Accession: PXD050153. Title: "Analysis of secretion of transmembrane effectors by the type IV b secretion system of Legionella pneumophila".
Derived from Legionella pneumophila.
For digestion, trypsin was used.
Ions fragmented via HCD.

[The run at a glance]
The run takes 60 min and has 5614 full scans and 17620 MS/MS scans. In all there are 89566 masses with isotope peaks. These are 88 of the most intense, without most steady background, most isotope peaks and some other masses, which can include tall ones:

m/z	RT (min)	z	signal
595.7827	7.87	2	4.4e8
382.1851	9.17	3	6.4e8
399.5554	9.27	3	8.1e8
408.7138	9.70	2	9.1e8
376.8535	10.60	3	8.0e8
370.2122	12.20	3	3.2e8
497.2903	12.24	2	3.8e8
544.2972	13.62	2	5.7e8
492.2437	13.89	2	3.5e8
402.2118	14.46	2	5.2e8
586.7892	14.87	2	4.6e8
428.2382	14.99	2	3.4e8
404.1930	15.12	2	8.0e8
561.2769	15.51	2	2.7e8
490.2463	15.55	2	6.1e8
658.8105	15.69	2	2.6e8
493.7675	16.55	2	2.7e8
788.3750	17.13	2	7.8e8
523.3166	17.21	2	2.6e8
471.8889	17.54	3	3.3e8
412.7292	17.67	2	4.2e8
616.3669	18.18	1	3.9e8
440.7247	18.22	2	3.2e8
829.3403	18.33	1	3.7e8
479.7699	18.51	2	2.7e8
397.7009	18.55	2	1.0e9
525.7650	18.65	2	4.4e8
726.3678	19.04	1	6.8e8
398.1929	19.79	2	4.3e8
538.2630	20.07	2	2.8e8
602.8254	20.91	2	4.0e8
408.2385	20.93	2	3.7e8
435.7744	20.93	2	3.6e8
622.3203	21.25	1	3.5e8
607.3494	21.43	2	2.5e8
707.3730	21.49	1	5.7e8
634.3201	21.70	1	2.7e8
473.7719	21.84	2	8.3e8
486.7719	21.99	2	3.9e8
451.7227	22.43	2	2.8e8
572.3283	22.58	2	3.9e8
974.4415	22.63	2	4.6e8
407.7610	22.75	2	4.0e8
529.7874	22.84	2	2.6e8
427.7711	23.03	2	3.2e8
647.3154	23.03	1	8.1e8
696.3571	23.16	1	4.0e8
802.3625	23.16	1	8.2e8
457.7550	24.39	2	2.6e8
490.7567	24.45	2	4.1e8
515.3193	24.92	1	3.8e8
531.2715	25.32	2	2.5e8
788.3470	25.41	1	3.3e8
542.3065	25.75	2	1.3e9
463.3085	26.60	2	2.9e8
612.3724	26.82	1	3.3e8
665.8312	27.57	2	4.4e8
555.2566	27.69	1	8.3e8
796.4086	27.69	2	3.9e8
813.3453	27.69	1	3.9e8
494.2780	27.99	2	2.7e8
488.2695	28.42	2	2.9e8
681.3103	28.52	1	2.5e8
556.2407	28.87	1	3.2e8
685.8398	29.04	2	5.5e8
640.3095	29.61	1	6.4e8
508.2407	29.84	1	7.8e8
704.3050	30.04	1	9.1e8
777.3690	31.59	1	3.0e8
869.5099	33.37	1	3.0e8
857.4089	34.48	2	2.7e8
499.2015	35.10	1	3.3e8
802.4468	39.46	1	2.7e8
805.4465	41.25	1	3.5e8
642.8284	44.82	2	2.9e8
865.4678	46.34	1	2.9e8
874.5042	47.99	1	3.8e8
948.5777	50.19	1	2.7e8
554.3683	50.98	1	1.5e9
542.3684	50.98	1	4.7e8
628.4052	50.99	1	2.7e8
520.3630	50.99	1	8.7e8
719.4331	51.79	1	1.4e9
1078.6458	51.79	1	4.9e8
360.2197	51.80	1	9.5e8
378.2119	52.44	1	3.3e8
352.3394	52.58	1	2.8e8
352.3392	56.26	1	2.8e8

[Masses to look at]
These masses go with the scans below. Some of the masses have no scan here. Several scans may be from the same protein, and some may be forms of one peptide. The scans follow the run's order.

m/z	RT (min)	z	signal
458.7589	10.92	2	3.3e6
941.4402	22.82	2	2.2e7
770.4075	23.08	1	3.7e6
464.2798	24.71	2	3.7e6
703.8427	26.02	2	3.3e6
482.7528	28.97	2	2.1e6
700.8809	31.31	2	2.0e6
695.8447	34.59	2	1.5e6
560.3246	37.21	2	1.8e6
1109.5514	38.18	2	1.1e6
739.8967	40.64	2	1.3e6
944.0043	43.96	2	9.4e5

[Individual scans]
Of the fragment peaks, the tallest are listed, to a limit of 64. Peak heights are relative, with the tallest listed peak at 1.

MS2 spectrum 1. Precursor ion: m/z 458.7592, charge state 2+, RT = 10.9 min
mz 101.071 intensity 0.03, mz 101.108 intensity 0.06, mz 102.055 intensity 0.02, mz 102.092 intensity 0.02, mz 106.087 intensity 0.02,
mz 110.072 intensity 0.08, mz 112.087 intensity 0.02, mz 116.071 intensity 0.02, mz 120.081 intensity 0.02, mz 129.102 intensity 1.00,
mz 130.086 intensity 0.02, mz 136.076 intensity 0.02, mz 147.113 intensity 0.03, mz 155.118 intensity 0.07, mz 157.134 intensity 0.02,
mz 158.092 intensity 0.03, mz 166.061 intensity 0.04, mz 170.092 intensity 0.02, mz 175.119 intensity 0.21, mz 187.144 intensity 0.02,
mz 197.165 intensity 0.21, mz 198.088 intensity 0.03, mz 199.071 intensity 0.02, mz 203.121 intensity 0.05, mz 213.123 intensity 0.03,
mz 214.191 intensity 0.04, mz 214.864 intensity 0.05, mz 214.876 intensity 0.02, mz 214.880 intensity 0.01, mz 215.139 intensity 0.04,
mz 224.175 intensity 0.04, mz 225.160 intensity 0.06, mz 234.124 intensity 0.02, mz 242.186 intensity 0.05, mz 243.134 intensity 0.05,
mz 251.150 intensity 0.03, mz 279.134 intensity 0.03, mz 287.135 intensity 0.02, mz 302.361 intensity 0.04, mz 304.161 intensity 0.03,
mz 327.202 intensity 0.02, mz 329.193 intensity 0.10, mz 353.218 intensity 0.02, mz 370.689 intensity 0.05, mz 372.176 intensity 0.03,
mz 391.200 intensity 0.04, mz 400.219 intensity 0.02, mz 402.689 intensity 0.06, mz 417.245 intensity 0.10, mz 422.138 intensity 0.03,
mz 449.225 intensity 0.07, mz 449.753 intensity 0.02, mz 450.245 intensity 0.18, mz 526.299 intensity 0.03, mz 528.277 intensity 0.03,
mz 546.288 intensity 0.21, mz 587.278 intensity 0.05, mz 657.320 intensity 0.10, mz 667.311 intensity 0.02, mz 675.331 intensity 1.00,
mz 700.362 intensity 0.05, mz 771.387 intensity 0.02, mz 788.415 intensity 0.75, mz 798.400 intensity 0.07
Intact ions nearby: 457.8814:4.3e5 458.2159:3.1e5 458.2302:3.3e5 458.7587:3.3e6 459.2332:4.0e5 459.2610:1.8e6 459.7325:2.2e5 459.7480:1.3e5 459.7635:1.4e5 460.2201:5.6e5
Annotated peaks: y1 175.119 | y2 304.161 | y3 417.245 | y4 546.288 | y5 675.331 | y6 788.415 | b2 242.186 | y1-NH3 158.092 | y2-NH3 287.135 | y3-NH3 400.219 | y4-H2O 528.277 | y5-H2O 657.320 | y6-NH3 771.387 | b2-H2O 224.175 | b2-NH3 225.160 | b3-H2O 353.218 | a1 101.108 | a2 214.191 | precursor-H2O^2 449.753 | precursor-NH3^2 450.245 | internal IE-CO 215.139 | internal IE 243.134 | internal IEE 372.176 | imm E 102.055 | imm R-NH3 112.087
Sequences that fit:
1) KIEELER (firm)
Protein: P-type Zn(2+) transporter (cadA1, Q8RNN5)

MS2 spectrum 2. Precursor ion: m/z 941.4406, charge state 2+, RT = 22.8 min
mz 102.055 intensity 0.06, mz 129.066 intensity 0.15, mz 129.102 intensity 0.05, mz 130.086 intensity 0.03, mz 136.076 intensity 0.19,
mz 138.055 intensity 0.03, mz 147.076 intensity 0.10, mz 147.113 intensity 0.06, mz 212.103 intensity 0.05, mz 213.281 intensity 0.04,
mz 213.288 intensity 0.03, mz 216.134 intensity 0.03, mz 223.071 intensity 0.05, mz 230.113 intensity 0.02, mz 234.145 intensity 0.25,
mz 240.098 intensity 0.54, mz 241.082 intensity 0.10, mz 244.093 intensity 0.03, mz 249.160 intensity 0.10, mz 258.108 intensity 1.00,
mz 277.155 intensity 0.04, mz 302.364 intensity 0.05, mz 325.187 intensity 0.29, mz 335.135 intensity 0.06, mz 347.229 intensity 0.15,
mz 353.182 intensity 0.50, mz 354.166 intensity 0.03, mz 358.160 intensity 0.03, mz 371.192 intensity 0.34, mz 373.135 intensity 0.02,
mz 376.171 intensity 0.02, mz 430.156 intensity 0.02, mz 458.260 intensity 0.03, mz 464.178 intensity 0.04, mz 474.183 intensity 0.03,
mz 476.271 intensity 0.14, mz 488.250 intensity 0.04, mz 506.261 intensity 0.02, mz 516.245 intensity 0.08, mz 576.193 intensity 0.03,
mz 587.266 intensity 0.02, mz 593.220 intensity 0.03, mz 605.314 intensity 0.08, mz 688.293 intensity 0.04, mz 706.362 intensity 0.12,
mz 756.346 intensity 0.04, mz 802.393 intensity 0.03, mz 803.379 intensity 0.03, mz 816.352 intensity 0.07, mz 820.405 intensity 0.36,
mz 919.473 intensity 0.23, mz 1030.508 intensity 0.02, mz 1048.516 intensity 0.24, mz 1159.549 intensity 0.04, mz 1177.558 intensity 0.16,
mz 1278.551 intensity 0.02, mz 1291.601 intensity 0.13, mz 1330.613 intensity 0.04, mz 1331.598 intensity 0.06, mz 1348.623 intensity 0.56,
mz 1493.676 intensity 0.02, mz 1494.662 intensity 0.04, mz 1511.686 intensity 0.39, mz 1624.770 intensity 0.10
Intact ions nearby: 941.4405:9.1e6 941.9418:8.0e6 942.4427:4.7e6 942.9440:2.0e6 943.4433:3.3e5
Annotated peaks: y1 147.113 | y2 234.145 | y3 347.229 | y4 476.271 | y5 605.314 | y6 706.362 | y7 820.405 | y8 919.473 | y9 1048.516 | y10 1177.558 | y11 1291.601 | y12 1348.623 | y13 1511.686 | y13^2 756.346 | y14 1624.770 | b2 258.108 | b3 371.192 | y1-H2O 129.102 | y1-NH3 130.086 | y2-H2O 216.134 | y4-H2O 458.260 | y7-H2O 802.393 | y7-NH3 803.379 | y9-H2O 1030.508 | y10-H2O 1159.549 | y12-H2O 1330.613 | y12-NH3 1331.598 | y13-H2O 1493.676 | y13-NH3 1494.662 | b2-H2O 240.098 | b2-NH3 241.082 | b3-H2O 353.182 | b3-NH3 354.166 | b4-H2O 516.245 | b6-NH3 688.293 | b7-H2O 816.352 | a1 102.055 | a2 230.113 | internal NE 244.093 | internal IY-CO 249.160 | internal IY 277.155 | internal YGN 335.135 | internal EEV 358.160 | internal NEE 373.135 | internal GNEE 430.156 | internal YGNE 464.178 | internal NTEE 474.183 | imm Y 136.076
Sequences that fit:
1) EQIYGNEEVNTEEISK (firm)
Protein: DUF962 domain-containing protein (JBJ86_13545, A0AAN5PJ60)

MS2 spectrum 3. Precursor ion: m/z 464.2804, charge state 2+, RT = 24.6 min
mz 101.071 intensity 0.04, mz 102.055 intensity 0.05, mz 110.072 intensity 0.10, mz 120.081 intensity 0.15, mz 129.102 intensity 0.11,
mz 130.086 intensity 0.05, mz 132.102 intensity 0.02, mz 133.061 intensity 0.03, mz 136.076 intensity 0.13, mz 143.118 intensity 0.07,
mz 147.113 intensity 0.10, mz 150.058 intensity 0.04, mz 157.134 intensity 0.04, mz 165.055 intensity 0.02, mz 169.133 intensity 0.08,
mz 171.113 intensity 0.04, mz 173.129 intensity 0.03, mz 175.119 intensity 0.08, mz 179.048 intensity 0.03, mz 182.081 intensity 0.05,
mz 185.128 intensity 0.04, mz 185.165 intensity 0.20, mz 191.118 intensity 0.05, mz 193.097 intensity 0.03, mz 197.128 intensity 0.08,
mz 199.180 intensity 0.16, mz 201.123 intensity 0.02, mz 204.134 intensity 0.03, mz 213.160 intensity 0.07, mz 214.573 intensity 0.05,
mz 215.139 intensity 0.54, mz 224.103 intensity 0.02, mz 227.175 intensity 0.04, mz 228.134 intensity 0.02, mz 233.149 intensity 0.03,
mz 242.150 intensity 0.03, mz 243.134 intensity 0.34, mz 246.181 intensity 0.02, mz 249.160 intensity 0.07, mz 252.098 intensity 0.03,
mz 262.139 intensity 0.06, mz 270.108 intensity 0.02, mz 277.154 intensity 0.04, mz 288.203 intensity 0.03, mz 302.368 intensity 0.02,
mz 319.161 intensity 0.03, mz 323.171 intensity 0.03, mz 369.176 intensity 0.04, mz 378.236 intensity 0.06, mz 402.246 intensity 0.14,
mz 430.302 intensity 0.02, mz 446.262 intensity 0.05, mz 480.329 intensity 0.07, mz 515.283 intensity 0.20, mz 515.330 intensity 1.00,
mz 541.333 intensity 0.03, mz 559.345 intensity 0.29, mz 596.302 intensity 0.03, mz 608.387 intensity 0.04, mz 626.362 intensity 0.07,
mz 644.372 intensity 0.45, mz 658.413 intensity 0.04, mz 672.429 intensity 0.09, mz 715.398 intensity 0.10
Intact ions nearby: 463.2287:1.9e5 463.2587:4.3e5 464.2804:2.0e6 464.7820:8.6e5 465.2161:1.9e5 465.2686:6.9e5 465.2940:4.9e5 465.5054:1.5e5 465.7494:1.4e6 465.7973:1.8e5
Annotated peaks: y1 147.113 | y2 262.139 | y3 319.161 | y5 515.283 | y7 715.398 | b2 213.160 | y1-H2O 129.102 | y1-NH3 130.086 | a2 185.165
Sequences that fit:
1) VLSIPVGDK (fair)
Protein: ATP synthase subunit alpha 1 (atpA1, Q5ZWN7), if the peptide is right

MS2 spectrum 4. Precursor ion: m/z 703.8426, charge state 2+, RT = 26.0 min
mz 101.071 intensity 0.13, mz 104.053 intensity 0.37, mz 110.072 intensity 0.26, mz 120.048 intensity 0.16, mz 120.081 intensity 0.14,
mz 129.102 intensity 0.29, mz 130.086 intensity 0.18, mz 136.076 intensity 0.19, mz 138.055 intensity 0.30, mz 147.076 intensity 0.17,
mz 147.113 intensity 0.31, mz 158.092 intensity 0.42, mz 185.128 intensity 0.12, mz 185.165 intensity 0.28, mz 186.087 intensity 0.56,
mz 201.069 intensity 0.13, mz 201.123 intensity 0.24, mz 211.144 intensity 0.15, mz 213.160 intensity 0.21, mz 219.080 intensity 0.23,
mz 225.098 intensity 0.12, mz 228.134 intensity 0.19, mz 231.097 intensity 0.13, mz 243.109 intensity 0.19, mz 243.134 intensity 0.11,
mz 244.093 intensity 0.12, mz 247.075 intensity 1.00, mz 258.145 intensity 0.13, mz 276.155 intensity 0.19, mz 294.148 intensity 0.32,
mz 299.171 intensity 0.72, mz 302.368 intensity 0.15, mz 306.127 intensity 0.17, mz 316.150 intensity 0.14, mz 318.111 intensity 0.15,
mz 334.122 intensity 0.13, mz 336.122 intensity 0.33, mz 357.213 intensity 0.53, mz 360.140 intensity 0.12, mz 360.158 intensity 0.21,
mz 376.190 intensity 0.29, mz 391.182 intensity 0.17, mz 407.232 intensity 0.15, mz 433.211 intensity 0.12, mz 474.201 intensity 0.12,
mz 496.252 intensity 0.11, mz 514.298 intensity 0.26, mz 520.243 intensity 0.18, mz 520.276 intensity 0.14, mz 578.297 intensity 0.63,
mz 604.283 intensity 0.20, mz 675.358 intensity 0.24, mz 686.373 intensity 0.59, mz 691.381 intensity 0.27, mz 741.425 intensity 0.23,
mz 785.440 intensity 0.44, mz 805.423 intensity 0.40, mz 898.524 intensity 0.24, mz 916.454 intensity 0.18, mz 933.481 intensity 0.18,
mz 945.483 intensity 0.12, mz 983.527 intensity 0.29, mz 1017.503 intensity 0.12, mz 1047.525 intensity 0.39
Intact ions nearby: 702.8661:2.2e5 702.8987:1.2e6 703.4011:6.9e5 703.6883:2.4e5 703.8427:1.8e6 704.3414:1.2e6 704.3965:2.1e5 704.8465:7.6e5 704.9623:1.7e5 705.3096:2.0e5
Annotated peaks: y1 147.113 | y2 294.148 | y3 407.232 | y5 578.297 | y6 691.381 | y7 805.423 | y8 933.481 | y9 1047.525 | b2 247.075 | b3 360.158 | b4 474.201 | y1-H2O 129.102 | y1-NH3 130.086 | y5-CH4SO 514.298 | y7-CH4SO 741.425 | y8-NH3 916.454 | y9-CH4SO 983.527 | a2 219.080 | imm Q 101.071 | imm M 104.053
Sequences that fit:
1) MDINQNLGNLM[+15.9949]K (firm)
Protein: Nucleoid-associated protein lpg2755 (lpg2755, Q5ZRX1) (or a close relative)

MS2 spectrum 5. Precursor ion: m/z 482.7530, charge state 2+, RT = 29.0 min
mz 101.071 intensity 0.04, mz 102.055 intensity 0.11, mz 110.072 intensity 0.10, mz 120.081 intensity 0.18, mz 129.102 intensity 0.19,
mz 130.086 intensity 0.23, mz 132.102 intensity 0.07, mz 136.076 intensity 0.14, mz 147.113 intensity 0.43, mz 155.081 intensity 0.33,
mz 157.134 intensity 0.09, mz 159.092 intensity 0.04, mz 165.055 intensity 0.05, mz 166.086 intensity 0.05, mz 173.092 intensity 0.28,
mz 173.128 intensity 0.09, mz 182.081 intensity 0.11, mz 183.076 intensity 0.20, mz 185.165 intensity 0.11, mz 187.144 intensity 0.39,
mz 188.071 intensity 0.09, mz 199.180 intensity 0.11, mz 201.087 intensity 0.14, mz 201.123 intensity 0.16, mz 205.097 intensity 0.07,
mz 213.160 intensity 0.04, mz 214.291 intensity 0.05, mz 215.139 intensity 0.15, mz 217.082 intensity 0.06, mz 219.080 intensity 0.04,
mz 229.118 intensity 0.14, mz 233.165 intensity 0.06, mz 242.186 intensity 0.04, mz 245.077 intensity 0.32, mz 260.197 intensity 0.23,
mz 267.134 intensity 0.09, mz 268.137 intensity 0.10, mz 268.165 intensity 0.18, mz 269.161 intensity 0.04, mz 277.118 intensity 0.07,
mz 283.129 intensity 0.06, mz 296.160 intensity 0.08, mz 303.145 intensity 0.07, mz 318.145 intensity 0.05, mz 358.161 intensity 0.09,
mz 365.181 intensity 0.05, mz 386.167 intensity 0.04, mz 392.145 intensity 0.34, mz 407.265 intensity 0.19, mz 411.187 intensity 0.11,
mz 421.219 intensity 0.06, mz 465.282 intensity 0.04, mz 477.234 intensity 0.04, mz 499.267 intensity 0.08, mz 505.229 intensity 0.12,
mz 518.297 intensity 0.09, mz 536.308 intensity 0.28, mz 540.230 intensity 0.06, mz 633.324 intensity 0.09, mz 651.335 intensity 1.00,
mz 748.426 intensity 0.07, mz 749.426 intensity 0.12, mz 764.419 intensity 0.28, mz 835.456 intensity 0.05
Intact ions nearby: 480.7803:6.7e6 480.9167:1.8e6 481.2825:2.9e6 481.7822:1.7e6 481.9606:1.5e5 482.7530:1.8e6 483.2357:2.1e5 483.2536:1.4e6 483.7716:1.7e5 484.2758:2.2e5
Annotated peaks: y1 147.113 | y2 260.197 | y3 407.265 | y4 536.308 | y5 651.335 | y6 764.419 | y7 835.456 | b2 201.087 | y1-H2O 129.102 | y1-NH3 130.086 | y2-H2O 242.186 | y4-H2O 518.297 | y5-H2O 633.324 | b2-H2O 183.076 | b3-H2O 296.160 | b4-H2O 411.187 | b5-H2O 540.230 | a1 102.055 | a2 173.092 | internal ID-CO 201.123 | internal DE-CO 217.082 | internal ID 229.118 | internal DE 245.077 | internal EF 277.118 | internal IDE 358.161 | internal DEF 392.145 | internal IDEF 505.229 | imm F 120.081
Sequences that fit:
1) EAIDEFIK (firm)
Protein: P-type Zn(2+) transporter (cadA1, Q8RNN5)

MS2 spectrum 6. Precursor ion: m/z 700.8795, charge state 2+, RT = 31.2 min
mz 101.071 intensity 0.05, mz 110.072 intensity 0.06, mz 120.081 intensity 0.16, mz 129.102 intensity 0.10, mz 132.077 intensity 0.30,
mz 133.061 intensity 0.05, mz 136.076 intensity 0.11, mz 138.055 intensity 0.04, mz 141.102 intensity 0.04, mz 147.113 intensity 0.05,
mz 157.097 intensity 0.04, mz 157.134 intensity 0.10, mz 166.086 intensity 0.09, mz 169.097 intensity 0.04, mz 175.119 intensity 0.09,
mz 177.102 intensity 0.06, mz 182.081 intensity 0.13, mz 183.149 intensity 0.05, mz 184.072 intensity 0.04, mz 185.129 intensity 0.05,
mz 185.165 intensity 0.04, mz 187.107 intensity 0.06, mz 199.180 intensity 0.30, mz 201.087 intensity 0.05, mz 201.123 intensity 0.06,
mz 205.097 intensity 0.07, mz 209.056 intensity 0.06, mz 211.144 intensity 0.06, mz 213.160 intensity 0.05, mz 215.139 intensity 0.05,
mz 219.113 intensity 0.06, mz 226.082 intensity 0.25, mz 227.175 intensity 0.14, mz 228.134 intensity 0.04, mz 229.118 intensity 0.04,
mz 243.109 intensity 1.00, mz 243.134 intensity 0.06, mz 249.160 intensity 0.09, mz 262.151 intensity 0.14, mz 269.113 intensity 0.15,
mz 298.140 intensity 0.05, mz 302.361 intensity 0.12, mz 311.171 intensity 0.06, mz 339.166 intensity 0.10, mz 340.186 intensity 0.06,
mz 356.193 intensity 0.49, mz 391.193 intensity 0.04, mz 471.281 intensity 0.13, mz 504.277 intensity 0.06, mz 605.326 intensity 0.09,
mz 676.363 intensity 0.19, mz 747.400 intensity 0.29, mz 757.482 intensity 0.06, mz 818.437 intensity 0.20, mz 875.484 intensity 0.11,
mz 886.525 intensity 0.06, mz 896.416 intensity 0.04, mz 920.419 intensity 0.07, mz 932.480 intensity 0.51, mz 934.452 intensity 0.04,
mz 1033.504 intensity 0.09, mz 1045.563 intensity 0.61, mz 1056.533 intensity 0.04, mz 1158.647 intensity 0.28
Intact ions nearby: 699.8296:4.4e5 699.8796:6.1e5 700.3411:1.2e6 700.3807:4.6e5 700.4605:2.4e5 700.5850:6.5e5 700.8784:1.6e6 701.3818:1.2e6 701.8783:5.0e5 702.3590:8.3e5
Annotated peaks: y1 175.119 | y2 262.151 | y3 391.193 | y4 504.277 | y5 605.326 | y6 676.363 | y7 747.400 | y8 818.437 | y9 932.480 | y10 1045.563 | y11 1158.647 | b2 243.109 | b3 356.193 | b2-NH3 226.082 | b3-NH3 339.166 | internal IL-CO 199.180 | internal TL 215.139 | internal IL 227.175 | internal LN 228.134 | internal LE 243.134 | imm Q 101.071
Sequences that fit:
1) NQILNAAATLESR (firm)
Protein: P-type Zn(2+) transporter (cadA1, Q8RNN5)

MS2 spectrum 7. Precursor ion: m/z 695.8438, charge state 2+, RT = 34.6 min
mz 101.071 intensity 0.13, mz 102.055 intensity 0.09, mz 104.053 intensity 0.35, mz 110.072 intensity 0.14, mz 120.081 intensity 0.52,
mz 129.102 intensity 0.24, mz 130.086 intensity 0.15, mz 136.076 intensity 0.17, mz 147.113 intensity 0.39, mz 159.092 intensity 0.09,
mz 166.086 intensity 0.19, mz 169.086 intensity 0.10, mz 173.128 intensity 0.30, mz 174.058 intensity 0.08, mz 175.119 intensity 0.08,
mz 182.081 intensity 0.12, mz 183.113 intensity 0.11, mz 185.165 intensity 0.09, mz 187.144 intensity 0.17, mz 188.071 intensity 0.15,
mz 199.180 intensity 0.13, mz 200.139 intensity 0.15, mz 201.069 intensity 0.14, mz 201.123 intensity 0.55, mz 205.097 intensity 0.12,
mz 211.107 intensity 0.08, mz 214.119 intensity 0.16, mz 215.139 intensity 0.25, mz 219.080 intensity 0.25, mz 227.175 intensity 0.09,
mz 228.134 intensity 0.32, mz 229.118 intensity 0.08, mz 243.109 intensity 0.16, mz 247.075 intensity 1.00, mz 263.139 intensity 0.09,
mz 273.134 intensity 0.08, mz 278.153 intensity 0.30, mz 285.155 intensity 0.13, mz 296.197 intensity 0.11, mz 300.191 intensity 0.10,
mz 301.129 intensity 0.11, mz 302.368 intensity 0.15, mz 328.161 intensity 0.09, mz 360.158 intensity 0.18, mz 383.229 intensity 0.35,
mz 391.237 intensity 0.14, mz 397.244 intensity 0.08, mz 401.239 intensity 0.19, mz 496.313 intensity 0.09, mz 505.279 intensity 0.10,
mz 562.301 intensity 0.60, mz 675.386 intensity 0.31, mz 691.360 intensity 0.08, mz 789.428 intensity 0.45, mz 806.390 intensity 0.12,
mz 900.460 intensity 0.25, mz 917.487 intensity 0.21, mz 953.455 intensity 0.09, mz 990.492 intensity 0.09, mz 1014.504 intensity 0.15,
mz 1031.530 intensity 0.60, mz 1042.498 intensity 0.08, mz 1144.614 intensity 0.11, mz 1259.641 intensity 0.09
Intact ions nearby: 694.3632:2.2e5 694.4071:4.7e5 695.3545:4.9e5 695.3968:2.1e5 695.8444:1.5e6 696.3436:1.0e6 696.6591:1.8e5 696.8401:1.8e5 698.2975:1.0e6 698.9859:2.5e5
Relative to scan 4, this peptide measures about 16.00 Da lighter. The peaks in common include scan 4's b2, b3 and y1. Moved by the same mass: that scan's y2 to 278.153, y3 to 391.237, y5 to 562.301, y6 to 675.386, y7 to 789.428.
Annotated peaks: y1 147.113 | y2 278.153 | y3 391.237 | y4 505.279 | y5 562.301 | y6 675.386 | y7 789.428 | y8 917.487 | y9 1031.530 | y10 1144.614 | y11 1259.641 | b2 247.075 | b3 360.158 | y1-H2O 129.102 | y1-NH3 130.086 | y8-NH3 900.460 | y9-NH3 1014.504 | a2 219.080 | internal IN-CO 200.139 | internal DI-CO 201.123 | internal IN 228.134 | internal DI 229.118 | internal NQ 243.109 | internal NLG 285.155 | imm Q 101.071 | imm M 104.053
Sequences that fit:
1) MDINQNLGNLMK (firm)
Protein: Nucleoid-associated protein lpg2755 (lpg2755, Q5ZRX1) (or a close relative)

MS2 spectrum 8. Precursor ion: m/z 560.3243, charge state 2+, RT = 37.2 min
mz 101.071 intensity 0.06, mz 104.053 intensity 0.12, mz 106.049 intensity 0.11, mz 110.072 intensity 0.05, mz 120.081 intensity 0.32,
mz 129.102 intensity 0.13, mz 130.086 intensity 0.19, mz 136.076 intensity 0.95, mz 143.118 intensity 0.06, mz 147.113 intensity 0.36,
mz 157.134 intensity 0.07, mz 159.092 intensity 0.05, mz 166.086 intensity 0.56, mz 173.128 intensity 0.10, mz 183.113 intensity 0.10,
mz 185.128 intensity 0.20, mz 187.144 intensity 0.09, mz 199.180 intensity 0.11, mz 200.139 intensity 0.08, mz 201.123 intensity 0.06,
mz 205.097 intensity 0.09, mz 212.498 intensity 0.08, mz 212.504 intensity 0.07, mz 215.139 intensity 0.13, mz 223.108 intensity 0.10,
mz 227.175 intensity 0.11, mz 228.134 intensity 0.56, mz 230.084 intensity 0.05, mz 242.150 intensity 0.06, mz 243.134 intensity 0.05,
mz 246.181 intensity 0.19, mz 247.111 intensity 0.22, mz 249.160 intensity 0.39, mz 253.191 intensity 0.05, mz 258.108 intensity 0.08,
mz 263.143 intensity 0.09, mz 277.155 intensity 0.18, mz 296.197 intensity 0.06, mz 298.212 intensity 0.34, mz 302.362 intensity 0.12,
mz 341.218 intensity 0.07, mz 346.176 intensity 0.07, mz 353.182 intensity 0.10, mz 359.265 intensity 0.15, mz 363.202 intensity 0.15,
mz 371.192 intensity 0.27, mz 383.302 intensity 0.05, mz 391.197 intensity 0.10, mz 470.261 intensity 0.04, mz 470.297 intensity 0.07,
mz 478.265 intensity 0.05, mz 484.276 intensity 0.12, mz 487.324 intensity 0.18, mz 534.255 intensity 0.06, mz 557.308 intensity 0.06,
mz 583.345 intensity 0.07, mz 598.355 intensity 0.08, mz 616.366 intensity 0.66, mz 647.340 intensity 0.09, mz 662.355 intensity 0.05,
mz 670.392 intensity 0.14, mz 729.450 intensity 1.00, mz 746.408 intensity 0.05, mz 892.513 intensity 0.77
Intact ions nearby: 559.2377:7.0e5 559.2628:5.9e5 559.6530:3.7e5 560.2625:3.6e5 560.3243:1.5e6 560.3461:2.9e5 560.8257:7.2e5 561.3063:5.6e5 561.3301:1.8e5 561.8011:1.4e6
Annotated peaks: y1 147.113 | y2 246.181 | y3 359.265 | y4 487.324 | y5 616.366 | y6 729.450 | y7 892.513 | b3 228.134 | b4 391.197 | y1-H2O 129.102 | y1-NH3 130.086 | y4-NH3 470.297 | y5-H2O 598.355 | a3 200.139 | a4 363.202 | internal LE-CO 215.139 | internal QL 242.150 | internal LE 243.134 | internal LY-CO 249.160 | internal EQ 258.108 | internal LY 277.155 | internal QLV 341.218 | internal LEQ-H2O 353.182 | internal LEQ 371.192 | internal EQLV 470.261 | internal LEQL 484.276 | internal YLEQ 534.255 | imm Q 101.071 | imm Y 136.076
Sequences that fit:
1) GGLYLEQLVK (firm)
Protein: P-type Zn(2+) transporter (cadA1, Q8RNN5)

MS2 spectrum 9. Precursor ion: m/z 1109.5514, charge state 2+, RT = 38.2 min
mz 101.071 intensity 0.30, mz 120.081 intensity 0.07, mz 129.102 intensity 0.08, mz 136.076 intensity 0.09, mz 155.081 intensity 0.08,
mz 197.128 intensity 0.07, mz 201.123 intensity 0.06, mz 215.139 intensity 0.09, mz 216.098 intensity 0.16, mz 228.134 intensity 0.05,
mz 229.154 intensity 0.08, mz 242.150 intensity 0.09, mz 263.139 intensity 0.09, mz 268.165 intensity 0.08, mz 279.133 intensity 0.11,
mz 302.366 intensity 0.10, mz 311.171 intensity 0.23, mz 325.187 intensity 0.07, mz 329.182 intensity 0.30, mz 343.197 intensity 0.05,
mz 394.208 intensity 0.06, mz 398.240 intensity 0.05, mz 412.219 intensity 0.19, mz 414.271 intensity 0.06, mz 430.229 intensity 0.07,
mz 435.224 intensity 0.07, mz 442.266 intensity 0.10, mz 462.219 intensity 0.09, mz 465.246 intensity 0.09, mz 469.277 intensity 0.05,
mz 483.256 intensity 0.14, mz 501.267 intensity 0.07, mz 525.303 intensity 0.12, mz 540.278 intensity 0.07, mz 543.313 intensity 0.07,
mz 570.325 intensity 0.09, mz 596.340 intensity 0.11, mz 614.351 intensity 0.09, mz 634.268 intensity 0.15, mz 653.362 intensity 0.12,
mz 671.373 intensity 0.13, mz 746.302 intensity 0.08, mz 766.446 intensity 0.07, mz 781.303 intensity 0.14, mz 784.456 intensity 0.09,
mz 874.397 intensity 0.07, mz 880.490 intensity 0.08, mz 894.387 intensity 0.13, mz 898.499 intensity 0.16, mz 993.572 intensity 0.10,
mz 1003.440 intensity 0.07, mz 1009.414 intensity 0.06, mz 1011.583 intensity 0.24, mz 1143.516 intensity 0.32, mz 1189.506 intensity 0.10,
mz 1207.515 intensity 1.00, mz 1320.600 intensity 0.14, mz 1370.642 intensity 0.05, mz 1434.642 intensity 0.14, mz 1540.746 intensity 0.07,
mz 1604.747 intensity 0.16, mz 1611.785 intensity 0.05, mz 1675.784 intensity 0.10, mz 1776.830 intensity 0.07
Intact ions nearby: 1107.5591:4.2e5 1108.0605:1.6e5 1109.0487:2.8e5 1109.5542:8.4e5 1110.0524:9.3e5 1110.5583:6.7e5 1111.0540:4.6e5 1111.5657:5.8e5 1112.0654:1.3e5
Annotated peaks: y4 462.219 | y6 634.268 | y7 781.303 | y8 894.387 | y9 1009.414 | y11 1207.515 | y12 1320.600 | y13 1434.642 | y15 1604.747 | y16 1675.784 | y17 1776.830 | b2 201.123 | b3 329.182 | b4 442.266 | b5 543.313 | b6 614.351 | b7 671.373 | b8 784.456 | b9 898.499 | b10 1011.583 | y11-CH4SO 1143.516 | y11-H2O 1189.506 | y13-CH4SO 1370.642 | y15-CH4SO 1540.746 | y16-CH4SO 1611.785 | b3-H2O 311.171 | b5-H2O 525.303 | b6-H2O 596.340 | b7-H2O 653.362 | b8-H2O 766.446 | b9-H2O 880.490 | b10-H2O 993.572 | a4 414.271 | internal LT-H2O 197.128 | internal LT 215.139 | internal SQ 216.098 | internal LN 228.134 | internal QL 242.150 | internal NIP 325.187 | internal QLT 343.197 | internal GLNI 398.240 | internal SQLT 430.229 | imm Q 101.071
Sequences that fit:
1) ISQLTAGLNIPTDLM[+15.9949]GDKEGE (firm)
Protein: Nucleoid-associated protein lpg2755 (lpg2755, Q5ZRX1)

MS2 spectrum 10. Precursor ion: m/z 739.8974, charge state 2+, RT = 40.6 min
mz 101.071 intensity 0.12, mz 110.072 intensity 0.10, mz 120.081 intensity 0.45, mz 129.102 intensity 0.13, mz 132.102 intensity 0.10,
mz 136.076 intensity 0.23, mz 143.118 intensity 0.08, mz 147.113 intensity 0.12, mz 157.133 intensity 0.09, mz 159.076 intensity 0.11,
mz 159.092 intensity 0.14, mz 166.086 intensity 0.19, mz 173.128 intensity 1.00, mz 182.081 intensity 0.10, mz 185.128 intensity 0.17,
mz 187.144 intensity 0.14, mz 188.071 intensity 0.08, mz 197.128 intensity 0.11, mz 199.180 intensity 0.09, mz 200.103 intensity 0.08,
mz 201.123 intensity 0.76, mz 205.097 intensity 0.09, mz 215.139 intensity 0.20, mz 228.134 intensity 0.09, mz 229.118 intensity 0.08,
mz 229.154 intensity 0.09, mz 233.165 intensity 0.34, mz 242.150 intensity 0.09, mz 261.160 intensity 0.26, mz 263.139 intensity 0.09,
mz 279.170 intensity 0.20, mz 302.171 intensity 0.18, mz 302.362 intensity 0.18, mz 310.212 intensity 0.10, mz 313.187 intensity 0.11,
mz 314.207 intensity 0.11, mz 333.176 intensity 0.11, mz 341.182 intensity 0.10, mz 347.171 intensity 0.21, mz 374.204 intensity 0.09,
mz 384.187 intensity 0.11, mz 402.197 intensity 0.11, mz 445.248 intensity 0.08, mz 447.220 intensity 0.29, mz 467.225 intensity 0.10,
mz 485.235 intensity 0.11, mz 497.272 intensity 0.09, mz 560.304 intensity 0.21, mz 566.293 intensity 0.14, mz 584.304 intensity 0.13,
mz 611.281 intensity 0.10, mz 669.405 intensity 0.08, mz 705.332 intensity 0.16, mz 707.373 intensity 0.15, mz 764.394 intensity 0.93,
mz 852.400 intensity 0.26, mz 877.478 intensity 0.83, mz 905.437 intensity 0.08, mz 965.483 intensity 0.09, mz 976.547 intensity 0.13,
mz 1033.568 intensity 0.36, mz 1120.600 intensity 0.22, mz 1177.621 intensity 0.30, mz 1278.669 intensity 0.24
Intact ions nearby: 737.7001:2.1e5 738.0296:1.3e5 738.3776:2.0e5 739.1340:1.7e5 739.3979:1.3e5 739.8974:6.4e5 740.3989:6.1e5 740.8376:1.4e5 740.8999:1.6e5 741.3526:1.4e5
Annotated peaks: y1 147.113 | y3 333.176 | y4 447.220 | y5 560.304 | y6 707.373 | y7 764.394 | y8 877.478 | y9 976.547 | y10 1033.568 | y11 1120.600 | y12 1177.621 | y13 1278.669 | b2 201.123 | b3 302.171 | y1-H2O 129.102 | b4-H2O 341.182 | b6-H2O 485.235 | b7-H2O 584.304 | a2 173.128 | internal TG 159.076 | internal LT-CO 187.144 | internal LT-H2O 197.128 | internal GF 205.097 | internal LT 215.139 | internal IN 228.134 | internal FI-CO 233.165 | internal FI 261.160 | imm F 120.081
Sequences that fit:
1) SLTGSGVLGFINGEK (firm)
Protein: P-type Zn(2+) transporter (cadA1, Q8RNN5)

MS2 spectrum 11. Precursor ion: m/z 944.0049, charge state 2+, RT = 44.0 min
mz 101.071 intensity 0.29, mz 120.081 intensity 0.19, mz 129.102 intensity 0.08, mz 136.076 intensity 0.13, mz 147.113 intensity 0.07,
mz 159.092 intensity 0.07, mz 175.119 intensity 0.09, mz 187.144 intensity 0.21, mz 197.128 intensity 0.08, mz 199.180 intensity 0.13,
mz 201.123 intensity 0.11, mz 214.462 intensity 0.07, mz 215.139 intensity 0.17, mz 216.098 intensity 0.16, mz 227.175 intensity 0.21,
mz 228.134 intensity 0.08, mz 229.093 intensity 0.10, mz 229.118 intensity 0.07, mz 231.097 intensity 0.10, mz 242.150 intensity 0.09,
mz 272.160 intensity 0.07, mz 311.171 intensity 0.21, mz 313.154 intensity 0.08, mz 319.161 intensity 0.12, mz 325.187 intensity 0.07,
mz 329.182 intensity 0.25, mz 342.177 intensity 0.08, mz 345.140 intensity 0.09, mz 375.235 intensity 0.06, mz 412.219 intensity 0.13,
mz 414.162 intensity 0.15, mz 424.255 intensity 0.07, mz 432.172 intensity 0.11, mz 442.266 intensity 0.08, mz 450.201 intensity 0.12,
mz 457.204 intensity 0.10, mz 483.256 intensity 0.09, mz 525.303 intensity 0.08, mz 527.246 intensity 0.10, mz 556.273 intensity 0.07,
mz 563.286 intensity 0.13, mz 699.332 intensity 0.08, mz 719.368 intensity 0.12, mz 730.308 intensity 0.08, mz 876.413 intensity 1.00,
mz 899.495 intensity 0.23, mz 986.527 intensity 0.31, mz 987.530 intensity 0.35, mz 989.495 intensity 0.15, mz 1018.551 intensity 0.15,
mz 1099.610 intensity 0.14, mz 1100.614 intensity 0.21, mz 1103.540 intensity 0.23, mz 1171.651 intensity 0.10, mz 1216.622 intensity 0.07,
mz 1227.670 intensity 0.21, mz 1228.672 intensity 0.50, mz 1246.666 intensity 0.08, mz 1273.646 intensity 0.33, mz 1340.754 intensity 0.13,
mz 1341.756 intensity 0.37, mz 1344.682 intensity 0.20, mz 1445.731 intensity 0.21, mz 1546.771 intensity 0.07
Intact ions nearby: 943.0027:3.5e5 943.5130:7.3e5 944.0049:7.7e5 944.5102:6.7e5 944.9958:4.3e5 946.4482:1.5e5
Against scan 9, the neutral mass is about 331.09 Da lighter. The peaks in common include scan 9's b2, b3 and b4. Shifted by that mass: that scan's y7 to 450.201 (y4 here), y8 to 563.286 (y5 here), y11 to 876.413 (y8 here), y12 to 989.495 (y9 here), y13 to 1103.540 (y10 here).
Annotated peaks: y1 147.113 | y3 319.161 | y4 450.201 | y5 563.286 | y8 876.413 | y9 989.495 | y10 1103.540 | y11 1216.622 | y12 1273.646 | y13 1344.682 | y14 1445.731 | b2 201.123 | b3 329.182 | b4 442.266 | y1-H2O 129.102 | b3-H2O 311.171 | b4-H2O 424.255 | b5-H2O 525.303 | internal AGL 242.150 | internal NIP 325.187 | imm Q 101.071
Sequences that fit:
1) ISQLTAGLNIPTDLMGDK (good)
Protein: Nucleoid-associated protein lpg2755 (lpg2755, Q5ZRX1)
Probably co-isolated: ILIDGQDISLVTQDSLR (2+), giving y1 175.119 | b2 227.175 | y3 375.235 | y6 719.368 | y9 1018.551 | y11 1246.666 | y14 1546.771

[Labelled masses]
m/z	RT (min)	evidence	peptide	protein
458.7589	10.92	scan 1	KIEELER	cadA1
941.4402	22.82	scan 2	EQIYGNEEVNTEEISK	DUF962 domain-containing protein (A0AAN5PJ60)
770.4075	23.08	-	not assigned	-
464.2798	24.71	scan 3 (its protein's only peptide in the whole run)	VLSIPVGDK (uncertain)	atpA1, if the peptide is right (rests on one peptide)
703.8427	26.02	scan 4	MDINQNLGNLM[+15.9949]K	lpg2755 (or a close relative)
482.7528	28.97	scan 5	EAIDEFIK	cadA1
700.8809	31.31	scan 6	NQILNAAATLESR	cadA1
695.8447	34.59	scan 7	MDINQNLGNLMK	lpg2755 (or a close relative)
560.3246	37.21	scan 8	GGLYLEQLVK	cadA1
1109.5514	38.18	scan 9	ISQLTAGLNIPTDLM[+15.9949]GDKEGE	lpg2755
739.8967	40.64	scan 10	SLTGSGVLGFINGEK	cadA1
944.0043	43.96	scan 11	ISQLTAGLNIPTDLMGDK	lpg2755

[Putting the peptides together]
- Scans 1, 5, 6, 8 and 10: 5 peptides of P-type Zn(2+) transporter (cadA1, Q8RNN5). These scans cover residues 66-73, 315-324, 355-367, 395-409 and 515-521 of its 635 residues.
- Scans 4, 7, 9 and 11: 3 peptides of Nucleoid-associated protein lpg2755 (lpg2755, Q5ZRX1). These scans cover residues 1-12 and 92-112 of its 112 residues. 1 of the peptides could also come from a close relative.